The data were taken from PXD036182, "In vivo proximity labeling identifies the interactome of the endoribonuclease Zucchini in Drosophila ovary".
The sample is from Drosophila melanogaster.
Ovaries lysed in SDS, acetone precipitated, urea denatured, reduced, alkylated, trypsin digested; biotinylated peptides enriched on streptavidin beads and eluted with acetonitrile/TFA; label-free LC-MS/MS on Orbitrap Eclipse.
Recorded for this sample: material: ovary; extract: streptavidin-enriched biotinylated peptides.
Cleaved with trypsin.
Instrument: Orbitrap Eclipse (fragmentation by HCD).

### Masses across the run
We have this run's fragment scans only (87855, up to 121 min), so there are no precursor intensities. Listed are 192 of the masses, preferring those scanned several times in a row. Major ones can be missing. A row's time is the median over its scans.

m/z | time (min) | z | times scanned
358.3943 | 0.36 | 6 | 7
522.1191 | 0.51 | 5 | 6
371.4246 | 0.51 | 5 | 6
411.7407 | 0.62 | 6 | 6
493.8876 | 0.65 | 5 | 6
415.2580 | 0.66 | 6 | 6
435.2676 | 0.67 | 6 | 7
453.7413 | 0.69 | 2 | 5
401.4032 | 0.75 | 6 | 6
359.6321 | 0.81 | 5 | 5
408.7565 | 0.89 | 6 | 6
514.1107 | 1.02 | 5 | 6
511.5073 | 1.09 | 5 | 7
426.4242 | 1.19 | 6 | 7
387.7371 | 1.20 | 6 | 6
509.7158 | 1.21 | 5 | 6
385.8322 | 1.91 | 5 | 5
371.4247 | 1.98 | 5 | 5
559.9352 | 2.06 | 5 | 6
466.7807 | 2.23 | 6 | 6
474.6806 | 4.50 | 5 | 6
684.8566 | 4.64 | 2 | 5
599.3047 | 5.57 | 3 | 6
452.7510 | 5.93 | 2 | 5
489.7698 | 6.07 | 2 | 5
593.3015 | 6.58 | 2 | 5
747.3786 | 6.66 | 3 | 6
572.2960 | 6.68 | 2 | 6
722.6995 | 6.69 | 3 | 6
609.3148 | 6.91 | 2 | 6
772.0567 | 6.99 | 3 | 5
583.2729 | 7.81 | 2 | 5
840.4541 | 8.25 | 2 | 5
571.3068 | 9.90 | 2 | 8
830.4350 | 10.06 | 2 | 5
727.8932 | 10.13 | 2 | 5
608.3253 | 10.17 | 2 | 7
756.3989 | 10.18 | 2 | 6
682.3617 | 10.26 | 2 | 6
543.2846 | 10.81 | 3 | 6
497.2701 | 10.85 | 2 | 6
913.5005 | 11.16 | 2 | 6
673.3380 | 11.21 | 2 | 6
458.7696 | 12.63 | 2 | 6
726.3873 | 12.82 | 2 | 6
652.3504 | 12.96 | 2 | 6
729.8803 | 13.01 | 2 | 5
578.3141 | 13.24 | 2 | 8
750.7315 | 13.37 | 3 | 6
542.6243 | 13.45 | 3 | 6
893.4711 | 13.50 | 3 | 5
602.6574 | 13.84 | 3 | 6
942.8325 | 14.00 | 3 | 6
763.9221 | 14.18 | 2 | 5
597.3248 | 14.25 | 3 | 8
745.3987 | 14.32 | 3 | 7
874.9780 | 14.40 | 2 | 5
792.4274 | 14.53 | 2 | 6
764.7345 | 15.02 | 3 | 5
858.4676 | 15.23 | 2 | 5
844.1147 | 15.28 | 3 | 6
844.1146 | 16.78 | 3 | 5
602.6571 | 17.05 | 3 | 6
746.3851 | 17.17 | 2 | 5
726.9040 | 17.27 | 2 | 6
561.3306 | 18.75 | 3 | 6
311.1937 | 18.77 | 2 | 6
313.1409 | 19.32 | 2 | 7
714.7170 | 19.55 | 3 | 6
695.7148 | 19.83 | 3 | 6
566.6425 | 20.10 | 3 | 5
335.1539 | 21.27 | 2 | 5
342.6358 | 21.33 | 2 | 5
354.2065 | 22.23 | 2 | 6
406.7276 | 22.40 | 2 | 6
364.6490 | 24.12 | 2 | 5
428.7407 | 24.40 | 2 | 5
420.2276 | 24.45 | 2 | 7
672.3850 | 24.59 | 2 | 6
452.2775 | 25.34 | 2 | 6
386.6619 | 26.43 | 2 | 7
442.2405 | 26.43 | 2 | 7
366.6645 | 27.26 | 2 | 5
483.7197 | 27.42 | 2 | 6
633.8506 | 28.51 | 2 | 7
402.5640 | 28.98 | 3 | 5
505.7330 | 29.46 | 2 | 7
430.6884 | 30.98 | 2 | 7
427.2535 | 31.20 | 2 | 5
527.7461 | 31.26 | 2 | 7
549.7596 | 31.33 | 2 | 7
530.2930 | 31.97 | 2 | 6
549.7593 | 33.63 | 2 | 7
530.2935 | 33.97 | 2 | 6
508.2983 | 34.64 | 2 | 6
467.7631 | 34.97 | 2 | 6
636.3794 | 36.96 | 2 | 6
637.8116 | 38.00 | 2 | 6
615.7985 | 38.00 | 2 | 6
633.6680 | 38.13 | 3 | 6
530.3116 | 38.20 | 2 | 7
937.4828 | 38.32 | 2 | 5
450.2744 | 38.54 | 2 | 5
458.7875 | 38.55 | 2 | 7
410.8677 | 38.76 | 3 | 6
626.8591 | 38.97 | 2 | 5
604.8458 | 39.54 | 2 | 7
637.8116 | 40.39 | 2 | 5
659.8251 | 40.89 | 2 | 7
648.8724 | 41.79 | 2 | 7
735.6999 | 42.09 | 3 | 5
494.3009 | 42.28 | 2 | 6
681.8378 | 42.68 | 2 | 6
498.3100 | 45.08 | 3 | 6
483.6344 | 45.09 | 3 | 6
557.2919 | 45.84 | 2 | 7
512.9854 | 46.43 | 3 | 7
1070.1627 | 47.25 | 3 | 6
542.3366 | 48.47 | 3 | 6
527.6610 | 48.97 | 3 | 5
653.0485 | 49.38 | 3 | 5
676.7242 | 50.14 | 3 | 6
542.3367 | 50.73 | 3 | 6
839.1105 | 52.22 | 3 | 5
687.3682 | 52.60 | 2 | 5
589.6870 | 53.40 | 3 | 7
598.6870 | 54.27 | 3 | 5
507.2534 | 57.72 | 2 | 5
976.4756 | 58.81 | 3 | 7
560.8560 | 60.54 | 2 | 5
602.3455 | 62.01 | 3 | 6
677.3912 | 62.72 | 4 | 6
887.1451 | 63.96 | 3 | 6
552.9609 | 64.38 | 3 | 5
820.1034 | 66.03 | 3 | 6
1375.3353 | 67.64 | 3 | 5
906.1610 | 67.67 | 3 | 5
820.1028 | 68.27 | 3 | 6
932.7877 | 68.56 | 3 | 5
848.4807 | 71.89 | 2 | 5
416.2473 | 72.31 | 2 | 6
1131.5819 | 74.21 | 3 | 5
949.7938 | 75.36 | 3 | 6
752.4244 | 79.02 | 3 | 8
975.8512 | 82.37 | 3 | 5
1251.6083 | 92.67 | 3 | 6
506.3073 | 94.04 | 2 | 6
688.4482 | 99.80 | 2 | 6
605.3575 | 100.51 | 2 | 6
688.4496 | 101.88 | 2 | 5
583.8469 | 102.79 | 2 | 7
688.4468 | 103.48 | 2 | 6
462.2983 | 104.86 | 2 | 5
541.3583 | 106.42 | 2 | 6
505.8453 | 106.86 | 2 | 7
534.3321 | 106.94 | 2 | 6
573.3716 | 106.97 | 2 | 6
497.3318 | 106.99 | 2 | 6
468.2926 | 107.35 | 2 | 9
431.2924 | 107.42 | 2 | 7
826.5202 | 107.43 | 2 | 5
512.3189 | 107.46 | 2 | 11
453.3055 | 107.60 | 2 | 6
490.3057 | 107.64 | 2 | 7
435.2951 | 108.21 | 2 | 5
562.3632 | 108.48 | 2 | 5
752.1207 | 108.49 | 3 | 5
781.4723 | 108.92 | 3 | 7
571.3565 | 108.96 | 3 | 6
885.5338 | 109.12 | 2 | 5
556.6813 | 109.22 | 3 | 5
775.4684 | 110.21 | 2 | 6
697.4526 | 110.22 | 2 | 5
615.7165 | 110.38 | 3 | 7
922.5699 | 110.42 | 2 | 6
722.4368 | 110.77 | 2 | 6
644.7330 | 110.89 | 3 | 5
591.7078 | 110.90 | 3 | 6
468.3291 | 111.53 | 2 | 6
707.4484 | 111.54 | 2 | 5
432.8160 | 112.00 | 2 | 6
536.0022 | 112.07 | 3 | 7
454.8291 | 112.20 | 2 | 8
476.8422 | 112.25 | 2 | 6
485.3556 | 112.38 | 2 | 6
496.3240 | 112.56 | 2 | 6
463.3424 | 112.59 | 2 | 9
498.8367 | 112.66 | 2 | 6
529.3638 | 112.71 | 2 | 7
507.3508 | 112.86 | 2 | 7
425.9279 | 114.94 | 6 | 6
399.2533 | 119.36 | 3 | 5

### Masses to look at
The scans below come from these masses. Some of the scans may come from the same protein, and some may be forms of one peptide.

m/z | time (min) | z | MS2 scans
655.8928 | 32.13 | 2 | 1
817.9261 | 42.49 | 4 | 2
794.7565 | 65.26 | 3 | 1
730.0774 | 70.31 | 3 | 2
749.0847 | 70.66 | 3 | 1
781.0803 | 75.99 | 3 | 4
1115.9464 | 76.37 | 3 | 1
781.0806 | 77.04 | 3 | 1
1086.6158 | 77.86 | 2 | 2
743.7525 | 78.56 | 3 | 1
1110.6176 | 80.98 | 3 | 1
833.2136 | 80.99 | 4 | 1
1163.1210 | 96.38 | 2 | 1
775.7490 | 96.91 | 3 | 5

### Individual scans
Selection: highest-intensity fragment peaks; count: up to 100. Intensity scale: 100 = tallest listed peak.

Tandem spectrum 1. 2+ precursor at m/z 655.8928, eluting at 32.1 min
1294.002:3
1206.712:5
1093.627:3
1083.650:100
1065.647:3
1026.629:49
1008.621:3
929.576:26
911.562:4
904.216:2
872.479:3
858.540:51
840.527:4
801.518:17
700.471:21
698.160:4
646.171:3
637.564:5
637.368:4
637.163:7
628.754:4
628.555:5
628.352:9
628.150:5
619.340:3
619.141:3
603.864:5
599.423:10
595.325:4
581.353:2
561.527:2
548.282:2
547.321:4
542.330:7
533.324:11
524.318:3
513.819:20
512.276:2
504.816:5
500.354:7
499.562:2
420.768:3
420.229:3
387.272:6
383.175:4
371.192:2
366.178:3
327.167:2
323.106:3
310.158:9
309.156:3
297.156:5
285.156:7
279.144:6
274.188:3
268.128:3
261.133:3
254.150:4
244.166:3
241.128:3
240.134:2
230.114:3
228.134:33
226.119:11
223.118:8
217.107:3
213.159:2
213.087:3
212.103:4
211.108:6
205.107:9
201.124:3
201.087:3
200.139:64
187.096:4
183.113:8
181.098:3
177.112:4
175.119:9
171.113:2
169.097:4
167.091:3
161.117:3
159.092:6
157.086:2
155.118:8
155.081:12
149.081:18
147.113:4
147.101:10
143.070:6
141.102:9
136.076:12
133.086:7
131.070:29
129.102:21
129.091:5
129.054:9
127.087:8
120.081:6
Candidate sequences:
1. NIGPAGTTVIIVR (99%)
Source protein: Phosphoserine aminotransferase (Psat, Q9VAN0)
Annotated peaks:
1083.65	y11
200.14	a2
858.54	y8
1026.63	y10
228.13	b2
929.58	y9
700.47	y6
513.82	y10^2+
801.52	y7
155.08	internal GP
226.12	internal GPA
533.32	y11-H2O^2+
599.42	y5
175.12	y1
141.10	internal PA-CO
127.09	internal GP-CO
183.11	internal TV-H2O
500.35	y4
285.16	b3
542.33	y11^2+
211.11	b2-NH3
387.27	y3
504.82	y10-H2O^2+
169.10	internal PA
840.53	y8-H2O
911.56	y9-H2O
212.10	internal AGT-H2O
1065.65	y11-H2O
1008.62	y10-H2O
268.13	b3-NH3
274.19	y2
201.12	internal TV
230.11	internal AGT
420.77	y8-H2O^2+
171.11	internal IG
213.16	internal VI
327.17	internal PAGT

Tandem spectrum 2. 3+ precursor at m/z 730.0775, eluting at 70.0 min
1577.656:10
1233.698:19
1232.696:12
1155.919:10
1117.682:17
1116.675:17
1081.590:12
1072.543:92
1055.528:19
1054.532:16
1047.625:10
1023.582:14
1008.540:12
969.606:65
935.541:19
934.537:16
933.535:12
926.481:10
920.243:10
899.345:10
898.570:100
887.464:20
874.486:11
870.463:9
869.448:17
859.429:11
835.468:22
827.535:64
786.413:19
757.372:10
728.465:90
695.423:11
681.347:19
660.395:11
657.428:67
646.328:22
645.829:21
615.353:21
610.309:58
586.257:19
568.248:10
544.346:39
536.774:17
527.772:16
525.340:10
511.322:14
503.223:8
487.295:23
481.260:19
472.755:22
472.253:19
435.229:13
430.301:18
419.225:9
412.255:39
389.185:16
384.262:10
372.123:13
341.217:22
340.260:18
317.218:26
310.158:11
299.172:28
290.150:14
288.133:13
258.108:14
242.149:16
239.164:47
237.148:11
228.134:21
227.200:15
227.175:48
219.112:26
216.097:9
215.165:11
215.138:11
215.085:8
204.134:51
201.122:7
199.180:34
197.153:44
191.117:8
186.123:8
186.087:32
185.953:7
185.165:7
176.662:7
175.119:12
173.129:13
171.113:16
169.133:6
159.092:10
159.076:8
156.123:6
Candidate sequences:
1. ILLM(ox)QGGGTGQFAAVALNLIGK (99%)
Source protein: Phosphoserine aminotransferase (Psat, Q9VAN0)
Annotated peaks:
898.57	y9
1072.54	b11
728.47	y7
657.43	y6
969.61	y10
827.54	y8
204.13	y2
227.18	b2
544.35	y5
412.26	internal ALNL
199.18	a2
186.09	internal QG
299.17	internal ALN
317.22	y3
219.11	internal FA
487.30	b4
341.22	internal LNL
228.13	internal LN
615.35	b5
887.46	b9
1055.53	b11-H2O isotope
786.41	b8
340.26	b3
430.30	y4
869.45	b9-H2O
1117.68	y11 isotope
1116.68	y11
242.15	internal AAV
171.11	internal AV
389.19	internal LM(ox)Q
1054.53	b11-H2O
290.15	internal FAA
1008.54	b11-CH4SO
926.48	b10-H2O
216.10	internal GGT
186.12	y2-H2O
191.12	internal FA-CO
159.08	internal GT

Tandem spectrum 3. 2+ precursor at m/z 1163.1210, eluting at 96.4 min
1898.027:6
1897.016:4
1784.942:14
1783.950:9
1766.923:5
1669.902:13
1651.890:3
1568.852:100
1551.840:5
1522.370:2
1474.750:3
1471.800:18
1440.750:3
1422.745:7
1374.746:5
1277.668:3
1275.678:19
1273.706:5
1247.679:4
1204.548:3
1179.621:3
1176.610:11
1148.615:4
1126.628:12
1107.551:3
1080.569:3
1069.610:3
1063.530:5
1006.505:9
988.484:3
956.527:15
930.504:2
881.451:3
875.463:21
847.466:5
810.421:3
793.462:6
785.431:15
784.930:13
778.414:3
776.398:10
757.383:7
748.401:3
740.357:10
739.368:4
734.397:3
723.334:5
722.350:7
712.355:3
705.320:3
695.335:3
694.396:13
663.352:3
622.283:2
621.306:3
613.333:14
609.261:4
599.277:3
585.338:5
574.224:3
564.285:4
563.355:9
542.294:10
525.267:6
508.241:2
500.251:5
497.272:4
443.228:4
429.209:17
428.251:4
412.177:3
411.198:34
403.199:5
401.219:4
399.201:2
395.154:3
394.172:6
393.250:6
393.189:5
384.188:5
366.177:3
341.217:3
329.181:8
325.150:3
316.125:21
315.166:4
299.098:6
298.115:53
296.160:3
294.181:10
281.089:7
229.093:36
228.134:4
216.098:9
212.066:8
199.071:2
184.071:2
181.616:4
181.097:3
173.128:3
Candidate sequences:
1. NNSLLNTPPTFGIYVMGLVFK (99%)
Source protein: Phosphoserine aminotransferase (Psat, Q9VAN0)
Annotated peaks:
1568.85	y14
298.12	b3-H2O
229.09	b2
411.20	b4-H2O
316.13	b3
1471.80	y13
429.21	b4
785.43	y14^2+ isotope
956.53	y8
613.33	internal PPTFGI
1784.94	y16 isotope
694.40	y6
1669.90	y15
784.93	y14^2+
1126.63	y10
294.18	y2
740.36	b7-NH3
542.29	b5
1783.95	y16
563.36	y5
216.10	internal NT
212.07	b2-NH3
329.18	internal LNT
757.38	b7
393.25	y3
1898.03	y17 isotope
299.10	b3-NH3
793.46	y7
525.27	b5-NH3
403.20	internal PTFG
1273.71	y11
1766.92	y16-NH3
1551.84	y14-NH3
1374.75	y12
500.25	internal PPTFG
315.17	internal NSL
1897.02	y17
228.13	internal LN
739.37	b7-H2O
428.25	internal NSLL
443.23	internal PPTF
401.22	internal VMGL
1651.89	y15-H2O
1069.61	y9
296.16	internal TPP
341.22	internal LLN

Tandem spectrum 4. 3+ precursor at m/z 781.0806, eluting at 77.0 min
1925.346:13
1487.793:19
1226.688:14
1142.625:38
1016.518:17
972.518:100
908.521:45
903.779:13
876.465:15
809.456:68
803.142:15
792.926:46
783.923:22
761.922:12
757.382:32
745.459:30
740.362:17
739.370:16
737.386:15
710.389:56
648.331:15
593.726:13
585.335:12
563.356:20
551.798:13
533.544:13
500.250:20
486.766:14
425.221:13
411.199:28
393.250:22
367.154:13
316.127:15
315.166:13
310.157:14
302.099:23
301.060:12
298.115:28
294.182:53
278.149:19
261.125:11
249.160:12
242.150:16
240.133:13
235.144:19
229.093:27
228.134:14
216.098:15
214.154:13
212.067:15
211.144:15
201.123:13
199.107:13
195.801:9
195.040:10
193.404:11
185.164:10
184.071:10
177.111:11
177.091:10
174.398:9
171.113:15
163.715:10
Compared with scan 3, the neutral mass is about 15.99 Da heavier. Recurring here: scan 3's b2, b3, b7, y2, y3 and y5. Moved by the same mass: scan 3's y6 to 710.39, y7 to 809.46, y8 to 972.52, y10 to 1142.63, y13 to 1487.79.
Candidate sequences:
1. NNSLLNTPPTFGIYVM(ox)GLVFK (99%)
Source protein: Phosphoserine aminotransferase (Psat, Q9VAN0)
Annotated peaks:
972.52	y8
809.46	y7
710.39	y6
294.18	y2
792.93	y14^2+
908.52	y8-CH4SO
1142.63	y10
757.38	b7
745.46	y7-CH4SO
411.20	b4-H2O
298.12	b3-H2O
229.09	b2
783.92	y14-H2O^2+
393.25	y3
500.25	internal PPTFG
563.36	y5
1487.79	y13
740.36	b7-NH3
739.37	b7-H2O
316.13	b3
216.10	internal NT
212.07	b2-NH3
171.11	internal GI
486.77	y8^2+
228.13	internal LN
201.12	internal SL
199.11	internal TP
315.17	internal NSL

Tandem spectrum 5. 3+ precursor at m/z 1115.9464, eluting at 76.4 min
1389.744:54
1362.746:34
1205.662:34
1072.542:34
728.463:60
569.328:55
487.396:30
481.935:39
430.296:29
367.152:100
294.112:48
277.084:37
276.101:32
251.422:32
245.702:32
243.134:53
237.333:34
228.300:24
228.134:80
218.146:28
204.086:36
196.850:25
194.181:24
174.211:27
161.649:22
Candidate sequences:
1. ELLNVPSNYKILLM(ox)QGGGTGQFAAVALNLIGK (60%)
Source protein: Phosphoserine aminotransferase (Psat, Q9VAN0), if the peptide is right
Annotated peaks:
728.46	y7
569.33	b5
243.13	b2
430.30	y4

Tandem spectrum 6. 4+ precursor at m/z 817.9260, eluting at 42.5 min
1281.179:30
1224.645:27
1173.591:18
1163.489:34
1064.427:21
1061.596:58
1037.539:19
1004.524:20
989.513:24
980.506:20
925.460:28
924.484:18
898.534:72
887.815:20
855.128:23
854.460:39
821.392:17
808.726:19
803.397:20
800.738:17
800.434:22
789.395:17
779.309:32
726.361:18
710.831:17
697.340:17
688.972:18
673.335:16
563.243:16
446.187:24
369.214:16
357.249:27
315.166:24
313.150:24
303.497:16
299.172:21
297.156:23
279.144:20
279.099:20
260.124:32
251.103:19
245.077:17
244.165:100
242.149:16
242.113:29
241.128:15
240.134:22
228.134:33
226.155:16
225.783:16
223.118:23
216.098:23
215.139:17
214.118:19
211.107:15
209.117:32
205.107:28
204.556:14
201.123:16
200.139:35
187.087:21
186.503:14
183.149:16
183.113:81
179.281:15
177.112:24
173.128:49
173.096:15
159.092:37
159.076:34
Candidate sequences:
1. TGTADYVITGSWSAKAAKEAAQYGTVNAVLPK (90%)
Source protein: Phosphoserine aminotransferase (Psat, Q9VAN0)
Annotated peaks:
244.17	y2
898.53	y9
1061.60	y10
854.46	y25^3+
159.09	imm(W)
159.08	b2
260.12	b3
1281.18	y25^2+
242.11	b3-H2O
357.25	y3
1224.65	y24^2+
315.17	internal TVN
313.15	b4-H2O
446.19	b5
297.16	internal TVN-H2O
803.40	b8-H2O
1037.54	y30^3+
226.16	y2-H2O

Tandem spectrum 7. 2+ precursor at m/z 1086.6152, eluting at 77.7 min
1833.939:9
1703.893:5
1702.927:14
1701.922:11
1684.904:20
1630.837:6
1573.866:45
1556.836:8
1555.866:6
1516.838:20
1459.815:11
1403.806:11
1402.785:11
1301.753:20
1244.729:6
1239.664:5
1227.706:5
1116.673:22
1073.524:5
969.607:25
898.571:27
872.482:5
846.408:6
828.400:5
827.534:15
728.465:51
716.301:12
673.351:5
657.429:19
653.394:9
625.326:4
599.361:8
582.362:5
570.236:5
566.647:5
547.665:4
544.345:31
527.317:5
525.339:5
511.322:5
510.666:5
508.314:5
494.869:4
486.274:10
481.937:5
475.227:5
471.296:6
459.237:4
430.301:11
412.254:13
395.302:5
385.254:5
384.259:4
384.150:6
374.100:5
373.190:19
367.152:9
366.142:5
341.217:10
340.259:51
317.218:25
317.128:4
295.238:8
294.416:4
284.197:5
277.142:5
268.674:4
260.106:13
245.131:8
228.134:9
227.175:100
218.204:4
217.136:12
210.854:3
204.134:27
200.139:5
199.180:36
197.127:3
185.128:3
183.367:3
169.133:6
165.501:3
Compared with scan 2, this peptide measures about 15.99 Da lighter. Shared peaks include scan 2's y4, y5, y6, y7, y8, y9, y10 and y11. Shifted by that mass: scan 2's b4 to 471.30, b5 to 599.36.
Candidate sequences:
1. ILLMQGGGTGQFAAVALNLIGK (99%)
Source protein: Phosphoserine aminotransferase (Psat, Q9VAN0)
Annotated peaks:
227.18	b2
340.26	b3
728.47	y7
1573.87	y17
199.18	a2
544.35	y5
204.13	y2
898.57	y9
969.61	y10
317.22	y3
1116.67	y11
1301.75	y13
1516.84	y16
1684.90	y18-NH3
373.19	internal LMQ
657.43	y6
827.53	y8
1702.93	y18 isotope
260.11	internal MQ
412.25	internal ALNL
217.14	internal LM-CO
430.30	y4
1459.82	y15
1701.92	y18
486.27	internal LLMQ
341.22	internal LNL
228.13	internal LN
599.36	b5
1556.84	y17-NH3
245.13	internal LM
1244.73	y12
1555.87	y17-H2O
471.30	b4
1227.71	y12-NH3
284.20	internal VAL
527.32	y5-NH3
200.14	internal LN-CO
317.13	internal MQG
185.13	internal AL

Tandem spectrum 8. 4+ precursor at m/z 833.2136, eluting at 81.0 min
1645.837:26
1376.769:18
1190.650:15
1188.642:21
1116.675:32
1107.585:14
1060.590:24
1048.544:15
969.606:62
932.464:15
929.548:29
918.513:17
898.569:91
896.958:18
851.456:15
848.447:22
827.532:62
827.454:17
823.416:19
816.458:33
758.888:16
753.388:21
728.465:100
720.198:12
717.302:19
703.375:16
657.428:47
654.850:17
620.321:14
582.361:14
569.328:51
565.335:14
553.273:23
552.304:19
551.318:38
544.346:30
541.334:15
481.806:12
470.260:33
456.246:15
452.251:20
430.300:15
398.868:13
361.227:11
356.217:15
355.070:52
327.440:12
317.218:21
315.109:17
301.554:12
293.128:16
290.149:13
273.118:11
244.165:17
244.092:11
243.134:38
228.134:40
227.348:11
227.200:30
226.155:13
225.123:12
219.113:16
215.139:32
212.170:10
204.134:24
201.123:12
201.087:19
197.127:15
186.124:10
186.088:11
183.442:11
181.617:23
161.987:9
Compared with scan 7, the neutral mass is about 1157.61 Da heavier. The peaks in common include scan 7's y4, y5, y6, y7, y8, y9, y10 and y11.
Candidate sequences:
1. ELLNVPSNYKILLMQGGGTGQFAAVALNLIGK (90%)
Source protein: Phosphoserine aminotransferase (Psat, Q9VAN0)
Annotated peaks:
728.47	y7
898.57	y9
827.53	y8
969.61	y10
569.33	b5
657.43	y6
228.13	internal LN
243.13	b2
551.32	b5-H2O
470.26	b4
215.14	a2
1116.68	y11
544.35	y5
204.13	y2
317.22	y3
452.25	b4-H2O
552.30	b5-NH3
703.38	internal PSNYKI
219.11	internal FA
197.13	internal VP
541.33	a5
430.30	y4
356.22	b3
1107.59	b21^2+
290.15	internal FAA
225.12	b2-H2O
186.09	internal QG
273.12	internal GGGT
186.12	y2-H2O

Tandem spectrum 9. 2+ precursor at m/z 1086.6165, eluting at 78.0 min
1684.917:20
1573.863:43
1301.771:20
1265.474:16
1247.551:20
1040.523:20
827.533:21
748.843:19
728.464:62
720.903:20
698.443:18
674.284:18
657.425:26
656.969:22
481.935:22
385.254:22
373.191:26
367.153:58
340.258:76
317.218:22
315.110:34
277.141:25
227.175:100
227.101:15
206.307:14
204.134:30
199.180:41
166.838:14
Same precursor as scan 7 and at about the same time. Recurring here: that scan's b2, b3, y2, y3, y6, y7, y8 and y17.
Candidate sequences:
1. ILLMQGGGTGQFAAVALNLIGK (90%)
Source protein: Phosphoserine aminotransferase (Psat, Q9VAN0)
Annotated peaks:
227.18	b2
340.26	b3
728.46	y7
1573.86	y17
199.18	a2
204.13	y2
373.19	internal LMQ
657.43	y6
317.22	y3
827.53	y8

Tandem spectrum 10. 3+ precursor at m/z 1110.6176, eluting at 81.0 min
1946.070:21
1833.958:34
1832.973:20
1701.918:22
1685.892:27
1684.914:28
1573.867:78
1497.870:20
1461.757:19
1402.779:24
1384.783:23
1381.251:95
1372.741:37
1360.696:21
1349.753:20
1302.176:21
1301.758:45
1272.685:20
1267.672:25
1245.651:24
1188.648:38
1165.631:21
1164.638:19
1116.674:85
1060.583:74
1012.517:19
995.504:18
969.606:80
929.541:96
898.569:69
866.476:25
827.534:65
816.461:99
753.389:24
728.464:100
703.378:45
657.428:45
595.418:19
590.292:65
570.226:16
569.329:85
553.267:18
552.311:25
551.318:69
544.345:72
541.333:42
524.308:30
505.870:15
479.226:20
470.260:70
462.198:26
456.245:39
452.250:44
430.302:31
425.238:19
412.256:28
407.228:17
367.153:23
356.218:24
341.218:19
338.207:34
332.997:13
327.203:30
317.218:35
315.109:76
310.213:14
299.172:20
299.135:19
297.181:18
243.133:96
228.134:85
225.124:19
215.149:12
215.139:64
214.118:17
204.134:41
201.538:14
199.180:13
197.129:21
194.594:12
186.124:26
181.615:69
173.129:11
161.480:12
Same neutral mass as scan 8, in a different charge state and at about the same time. The peaks in common include that scan's y4, y5, y6, y7, y8, y9, y10 and y11.
Candidate sequences:
1. ELLNVPSNYKILLMQGGGTGQFAAVALNLIGK (99%)
Source protein: Phosphoserine aminotransferase (Psat, Q9VAN0)
Annotated peaks:
728.46	y7
243.13	b2
1381.25	y27^2+
569.33	b5
228.13	internal LN
1116.67	y11
969.61	y10
1573.87	y17
544.35	y5
470.26	b4
551.32	b5-H2O
898.57	y9
590.29	internal PSNYK
827.53	y8
215.14	a2
703.38	internal PSNYKI
1301.76	y13
657.43	y6
452.25	b4-H2O
541.33	a5
204.13	y2
1372.74	y27-NH3^2+
317.22	y3
338.21	b3-H2O
430.30	y4
327.20	internal LNV
412.26	internal ALNL
1684.91	y18-NH3
462.20	internal PSNY
186.12	y2-H2O
356.22	b3
1384.78	b12
1701.92	y18
197.13	internal VP
299.17	internal ALN
1832.97	y19
1497.87	b13
299.14	internal PSN
225.12	b2-H2O
341.22	internal LLN
1012.52	b9-H2O
214.12	internal NV

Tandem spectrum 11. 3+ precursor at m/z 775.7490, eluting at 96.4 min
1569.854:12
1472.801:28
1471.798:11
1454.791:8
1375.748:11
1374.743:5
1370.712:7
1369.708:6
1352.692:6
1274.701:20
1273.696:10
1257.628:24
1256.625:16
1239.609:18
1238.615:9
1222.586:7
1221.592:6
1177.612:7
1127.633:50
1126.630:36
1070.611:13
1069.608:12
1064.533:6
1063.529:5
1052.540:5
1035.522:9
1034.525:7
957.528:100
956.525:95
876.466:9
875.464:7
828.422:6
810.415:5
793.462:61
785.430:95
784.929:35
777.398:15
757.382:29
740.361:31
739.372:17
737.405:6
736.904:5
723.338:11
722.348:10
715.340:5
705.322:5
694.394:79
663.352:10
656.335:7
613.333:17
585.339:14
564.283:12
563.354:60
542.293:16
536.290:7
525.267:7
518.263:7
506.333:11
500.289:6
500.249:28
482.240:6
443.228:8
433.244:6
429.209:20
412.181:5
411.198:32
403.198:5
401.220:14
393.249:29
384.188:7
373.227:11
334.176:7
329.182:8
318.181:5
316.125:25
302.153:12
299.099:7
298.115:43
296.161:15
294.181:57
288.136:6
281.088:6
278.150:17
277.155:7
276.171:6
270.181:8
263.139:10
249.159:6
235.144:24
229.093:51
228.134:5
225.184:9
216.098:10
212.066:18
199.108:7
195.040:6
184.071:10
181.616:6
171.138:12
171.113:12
The same neutral mass as scan 3, at another charge and at about the same time. Recurring here: that scan's y7, y8, y9, y10, y11, y12, y13 and y14^2+.
Candidate sequences:
1. NNSLLNTPPTFGIYVMGLVFK (99%)
Source protein: Phosphoserine aminotransferase (Psat, Q9VAN0)
Annotated peaks:
957.53	y8 isotope
956.53	y8
694.39	y6
793.46	y7
563.35	y5
294.18	y2
229.09	b2
298.12	b3-H2O
1126.63	y10
784.93	y14^2+
411.20	b4-H2O
740.36	b7-NH3
393.25	y3
757.38	b7
500.25	internal PPTFG
316.13	b3
235.14	internal YV-CO
1257.63	b12 isotope
429.21	b4
212.07	b2-NH3
1239.61	b12-NH3
613.33	internal PPTFGI
278.15	internal TPP-H2O
739.37	b7-H2O
1256.63	b12
542.29	b5
296.16	internal TPP
401.22	internal VMGL
1070.61	y9 isotope
171.11	internal GI
302.15	internal MGL
1069.61	y9
1471.80	y13
506.33	y4
216.10	internal NT
1273.70	y11
263.14	internal YV
1238.62	b12-H2O
1035.52	b10-H2O isotope
329.18	internal LNT
270.18	internal GLV
443.23	internal PPTF
1034.53	b10-H2O
299.10	b3-NH3
656.34	b6
525.27	b5-NH3
277.16	y2-NH3
334.18	internal GIY
199.11	internal TP
1370.71	b13 isotope
433.24	internal GIYV
1352.69	b13-NH3
276.17	y2-H2O
288.14	internal VMG
1369.71	b13
228.13	internal LN
412.18	b4-NH3
1374.74	y12
403.20	internal PTFG
1052.54	b10
318.18	internal FGI

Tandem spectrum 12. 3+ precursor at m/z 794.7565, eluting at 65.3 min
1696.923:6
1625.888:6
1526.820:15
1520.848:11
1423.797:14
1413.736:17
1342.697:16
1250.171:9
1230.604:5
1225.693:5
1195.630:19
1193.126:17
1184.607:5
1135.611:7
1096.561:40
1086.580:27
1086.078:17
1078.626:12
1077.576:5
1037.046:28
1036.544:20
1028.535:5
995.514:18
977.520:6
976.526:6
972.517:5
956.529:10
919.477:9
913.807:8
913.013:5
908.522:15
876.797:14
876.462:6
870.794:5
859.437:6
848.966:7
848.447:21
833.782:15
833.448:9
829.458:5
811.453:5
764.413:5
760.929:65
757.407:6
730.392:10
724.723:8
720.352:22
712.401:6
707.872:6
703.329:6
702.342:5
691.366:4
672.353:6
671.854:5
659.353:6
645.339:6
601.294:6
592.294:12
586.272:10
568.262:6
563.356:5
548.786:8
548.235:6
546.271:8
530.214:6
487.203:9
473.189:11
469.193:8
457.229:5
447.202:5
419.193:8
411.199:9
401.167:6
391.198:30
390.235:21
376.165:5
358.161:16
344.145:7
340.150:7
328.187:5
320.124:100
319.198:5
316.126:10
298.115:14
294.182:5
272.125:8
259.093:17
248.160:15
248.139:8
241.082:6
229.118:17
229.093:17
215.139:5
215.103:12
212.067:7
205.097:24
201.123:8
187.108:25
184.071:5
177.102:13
Candidate sequences: no confident match

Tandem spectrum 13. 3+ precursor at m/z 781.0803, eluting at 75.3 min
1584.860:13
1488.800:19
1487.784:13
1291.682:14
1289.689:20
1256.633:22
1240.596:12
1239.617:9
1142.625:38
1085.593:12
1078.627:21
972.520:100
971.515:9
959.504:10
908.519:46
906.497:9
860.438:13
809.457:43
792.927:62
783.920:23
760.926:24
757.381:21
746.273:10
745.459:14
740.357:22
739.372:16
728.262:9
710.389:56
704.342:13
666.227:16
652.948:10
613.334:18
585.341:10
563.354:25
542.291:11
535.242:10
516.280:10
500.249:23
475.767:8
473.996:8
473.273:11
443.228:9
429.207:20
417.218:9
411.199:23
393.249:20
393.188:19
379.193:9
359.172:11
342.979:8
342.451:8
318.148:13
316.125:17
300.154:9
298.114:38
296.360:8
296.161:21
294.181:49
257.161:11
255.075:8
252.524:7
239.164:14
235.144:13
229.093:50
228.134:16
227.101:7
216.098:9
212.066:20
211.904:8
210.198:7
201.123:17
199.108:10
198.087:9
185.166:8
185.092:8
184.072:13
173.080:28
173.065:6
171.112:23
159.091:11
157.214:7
Same precursor as scan 4, but 2 min earlier. The peaks in common include that scan's y3, y5, y6, y7, y8, y10, y13 and y14^2+.
Candidate sequences:
1. NNSLLNTPPTFGIYVM(ox)GLVFK (99%)
Source protein: Phosphoserine aminotransferase (Psat, Q9VAN0)
Annotated peaks:
972.52	y8
792.93	y14^2+
710.39	y6
229.09	b2
294.18	y2
908.52	y8-CH4SO
809.46	y7
298.11	b3-H2O
1142.63	y10
563.35	y5
760.93	y14-CH4SO^2+
783.92	y14-H2O^2+
500.25	internal PPTFG
171.11	internal GI
411.20	b4-H2O
740.36	b7-NH3
1256.63	b12
1078.63	y10-CH4SO
296.16	internal TPP
757.38	b7
212.07	b2-NH3
429.21	b4
1289.69	y11
393.25	y3
1488.80	y13 isotope
613.33	internal PPTFGI
316.13	b3
201.12	internal SL
739.37	b7-H2O
228.13	internal LN
745.46	y7-CH4SO
1487.78	y13
1584.86	y14
318.15	internal M(ox)GL
1085.59	y9
542.29	b5
516.28	internal PTFGI
199.11	internal TP
417.22	internal VM(ox)GL
443.23	internal PPTF
198.09	internal NT-H2O
216.10	internal NT

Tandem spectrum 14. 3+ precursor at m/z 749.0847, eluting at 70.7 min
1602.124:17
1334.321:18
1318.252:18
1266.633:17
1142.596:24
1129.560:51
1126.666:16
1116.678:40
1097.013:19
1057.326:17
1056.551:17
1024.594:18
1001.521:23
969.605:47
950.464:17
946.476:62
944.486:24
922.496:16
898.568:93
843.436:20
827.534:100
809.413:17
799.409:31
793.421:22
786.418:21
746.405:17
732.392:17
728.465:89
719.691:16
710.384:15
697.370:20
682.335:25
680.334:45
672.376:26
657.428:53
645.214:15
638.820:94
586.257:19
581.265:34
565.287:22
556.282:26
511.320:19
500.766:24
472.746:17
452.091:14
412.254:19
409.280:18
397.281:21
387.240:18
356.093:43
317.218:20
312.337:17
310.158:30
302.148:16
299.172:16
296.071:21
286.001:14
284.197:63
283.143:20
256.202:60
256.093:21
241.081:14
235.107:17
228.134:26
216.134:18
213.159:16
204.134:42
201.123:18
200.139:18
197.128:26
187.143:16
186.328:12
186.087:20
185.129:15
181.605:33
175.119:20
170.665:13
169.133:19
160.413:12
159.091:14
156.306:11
Against scan 2, the neutral mass is about 57.02 Da heavier. The peaks in common include that scan's y2, y3, y6, y7, y8, y9, y10 and y11. Shifted by that mass: that scan's b2 to 284.20, b3 to 397.28, b5 to 672.38, b8 to 843.44, b9 to 944.49.
Candidate sequences:
1. (cam)-ILLM(ox)QGGGTGQFAAVALNLIGK (55%)
Source protein: Phosphoserine aminotransferase (Psat, Q9VAN0), if the peptide is right
Annotated peaks:
827.53	y8
898.57	y9
728.47	y7
284.20	b2
256.20	a2
657.43	y6
1129.56	b11
969.61	y10
204.13	y2
1116.68	y11
672.38	b5
944.49	b9
786.42	b7
397.28	b3
843.44	b8
317.22	y3
412.25	internal ALNL
299.17	internal ALN

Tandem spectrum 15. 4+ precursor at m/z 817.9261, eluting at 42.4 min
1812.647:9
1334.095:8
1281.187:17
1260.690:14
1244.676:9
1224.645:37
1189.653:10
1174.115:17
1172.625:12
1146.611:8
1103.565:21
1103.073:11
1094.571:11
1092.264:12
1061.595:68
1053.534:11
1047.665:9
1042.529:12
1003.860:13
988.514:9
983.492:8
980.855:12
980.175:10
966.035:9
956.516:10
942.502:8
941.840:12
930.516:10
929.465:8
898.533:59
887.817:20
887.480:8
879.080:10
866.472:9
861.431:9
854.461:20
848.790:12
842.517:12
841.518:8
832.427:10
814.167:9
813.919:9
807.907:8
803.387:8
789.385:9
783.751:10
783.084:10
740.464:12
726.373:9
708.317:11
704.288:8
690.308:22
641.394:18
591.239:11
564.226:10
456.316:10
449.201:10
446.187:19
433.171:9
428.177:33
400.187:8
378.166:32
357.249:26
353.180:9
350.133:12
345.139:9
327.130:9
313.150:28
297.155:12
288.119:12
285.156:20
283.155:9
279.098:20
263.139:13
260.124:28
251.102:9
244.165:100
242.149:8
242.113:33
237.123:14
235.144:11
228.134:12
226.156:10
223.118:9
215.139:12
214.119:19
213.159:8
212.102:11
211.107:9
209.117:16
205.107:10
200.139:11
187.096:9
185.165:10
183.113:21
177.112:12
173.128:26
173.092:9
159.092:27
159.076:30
Same precursor as scan 6 and at about the same time. The peaks in common include scan 6's b5, y2, y3, y9, y10, y24^2+, y25^2+ and y25^3+.
Candidate sequences:
1. TGTADYVITGSWSAKAAKEAAQYGTVNAVLPK (99%)
Source protein: Phosphoserine aminotransferase (Psat, Q9VAN0)
Annotated peaks:
244.17	y2
1061.60	y10
898.53	y9
1224.65	y24^2+
242.11	b3-H2O
428.18	b5-H2O
378.17	internal DYV
159.08	b2
260.12	b3
313.15	b4-H2O
159.09	imm(W)
357.25	y3
690.31	b7-H2O
285.16	internal VNA
279.10	internal DY
887.82	y26^3+ isotope
854.46	y25^3+
214.12	internal VN
446.19	b5
641.39	y6
1174.12	y23^2+
1281.19	y25^2+
1260.69	y12
263.14	internal YV
1003.86	y29^3+
215.14	internal IT
350.13	internal ADY
288.12	internal TAD
941.84	y27^3+
740.46	y7
1172.63	y11-NH3
235.14	internal YV-CO
591.24	b6-H2O
200.14	internal AK
708.32	b7
980.18	y28^3+
1189.65	y11
226.16	y2-H2O
783.08	y23^3+
185.17	internal VI-CO
449.20	internal ADYV
456.32	y4
251.10	internal DY-CO
345.14	internal GTAD
173.09	internal TA
841.52	y8
887.48	y26^3+
803.39	b8-H2O
213.16	internal VI

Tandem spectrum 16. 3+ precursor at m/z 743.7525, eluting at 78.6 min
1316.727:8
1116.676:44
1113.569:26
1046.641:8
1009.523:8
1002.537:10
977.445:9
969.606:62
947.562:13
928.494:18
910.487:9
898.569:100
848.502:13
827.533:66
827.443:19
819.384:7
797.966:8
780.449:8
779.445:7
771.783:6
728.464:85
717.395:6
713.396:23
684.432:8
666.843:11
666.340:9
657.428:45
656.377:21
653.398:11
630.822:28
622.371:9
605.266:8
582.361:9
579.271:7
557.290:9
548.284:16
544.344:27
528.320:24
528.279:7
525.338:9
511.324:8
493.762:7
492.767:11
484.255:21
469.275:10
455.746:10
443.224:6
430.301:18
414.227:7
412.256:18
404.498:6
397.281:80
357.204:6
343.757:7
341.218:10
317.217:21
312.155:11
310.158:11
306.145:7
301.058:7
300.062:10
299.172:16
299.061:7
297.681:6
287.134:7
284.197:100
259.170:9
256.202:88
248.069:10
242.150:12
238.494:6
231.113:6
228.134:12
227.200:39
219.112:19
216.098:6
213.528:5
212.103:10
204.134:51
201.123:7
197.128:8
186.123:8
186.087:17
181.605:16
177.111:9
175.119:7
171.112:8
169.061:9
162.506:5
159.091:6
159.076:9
Against scan 9, this peptide measures about 57.02 Da heavier. Shared peaks include that scan's y2, y3, y6, y7 and y8. Moved by the same mass: scan 9's b2 to 284.20, b3 to 397.28.
Candidate sequences:
1. (cam)-ILLMQGGGTGQFAAVALNLIGK (80%)
Source protein: Phosphoserine aminotransferase (Psat, Q9VAN0), if the peptide is right
Annotated peaks:
284.20	b2
898.57	y9
256.20	a2
728.46	y7
397.28	b3
827.53	y8
969.61	y10
204.13	y2
657.43	y6
1116.68	y11
544.34	y5
1113.57	b11
528.32	b4
713.40	b6
317.22	y3
656.38	b5
219.11	internal FA
827.44	b8
412.26	internal ALNL
928.49	b9
430.30	y4
186.09	internal QG
299.17	internal ALN
228.13	internal LN
242.15	internal AAV
341.22	internal LNL
910.49	b9-H2O
159.08	internal GT
186.12	y2-H2O
171.11	b1
287.13	internal TGQ
216.10	internal GGT

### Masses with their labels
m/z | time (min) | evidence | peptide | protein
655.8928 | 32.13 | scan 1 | NIGPAGTTVIIVR | Psat
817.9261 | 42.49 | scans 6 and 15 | TGTADYVITGSWSAKAAKEAAQYGTVNAVLPK | Psat
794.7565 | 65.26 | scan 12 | no label | -
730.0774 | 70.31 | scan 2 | ILLM(ox)QGGGTGQFAAVALNLIGK | Psat
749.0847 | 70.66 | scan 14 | (cam)-ILLM(ox)QGGGTGQFAAVALNLIGK (uncertain) | Psat, if the peptide is right
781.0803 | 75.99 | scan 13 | NNSLLNTPPTFGIYVM(ox)GLVFK | Psat
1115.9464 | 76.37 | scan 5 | ELLNVPSNYKILLM(ox)QGGGTGQFAAVALNLIGK (uncertain) | Psat, if the peptide is right
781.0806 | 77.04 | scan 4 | NNSLLNTPPTFGIYVM(ox)GLVFK | Psat
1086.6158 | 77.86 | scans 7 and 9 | ILLMQGGGTGQFAAVALNLIGK | Psat
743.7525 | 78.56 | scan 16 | (cam)-ILLMQGGGTGQFAAVALNLIGK (uncertain) | Psat, if the peptide is right
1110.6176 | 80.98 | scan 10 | ELLNVPSNYKILLMQGGGTGQFAAVALNLIGK | Psat
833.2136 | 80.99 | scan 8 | ELLNVPSNYKILLMQGGGTGQFAAVALNLIGK | Psat
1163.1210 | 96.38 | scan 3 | NNSLLNTPPTFGIYVMGLVFK | Psat
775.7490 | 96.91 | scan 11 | NNSLLNTPPTFGIYVMGLVFK | Psat

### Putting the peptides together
- Scans 1, 2, 3, 4, 6, 7, 8, 9, 10, 11, 13 and 15: 5 peptides of Phosphoserine aminotransferase (Psat, Q9VAN0). These scans cover residues 57-120, 195-207 and 230-250 of its 364 residues. Scans 5, 14 and 16 may belong here too.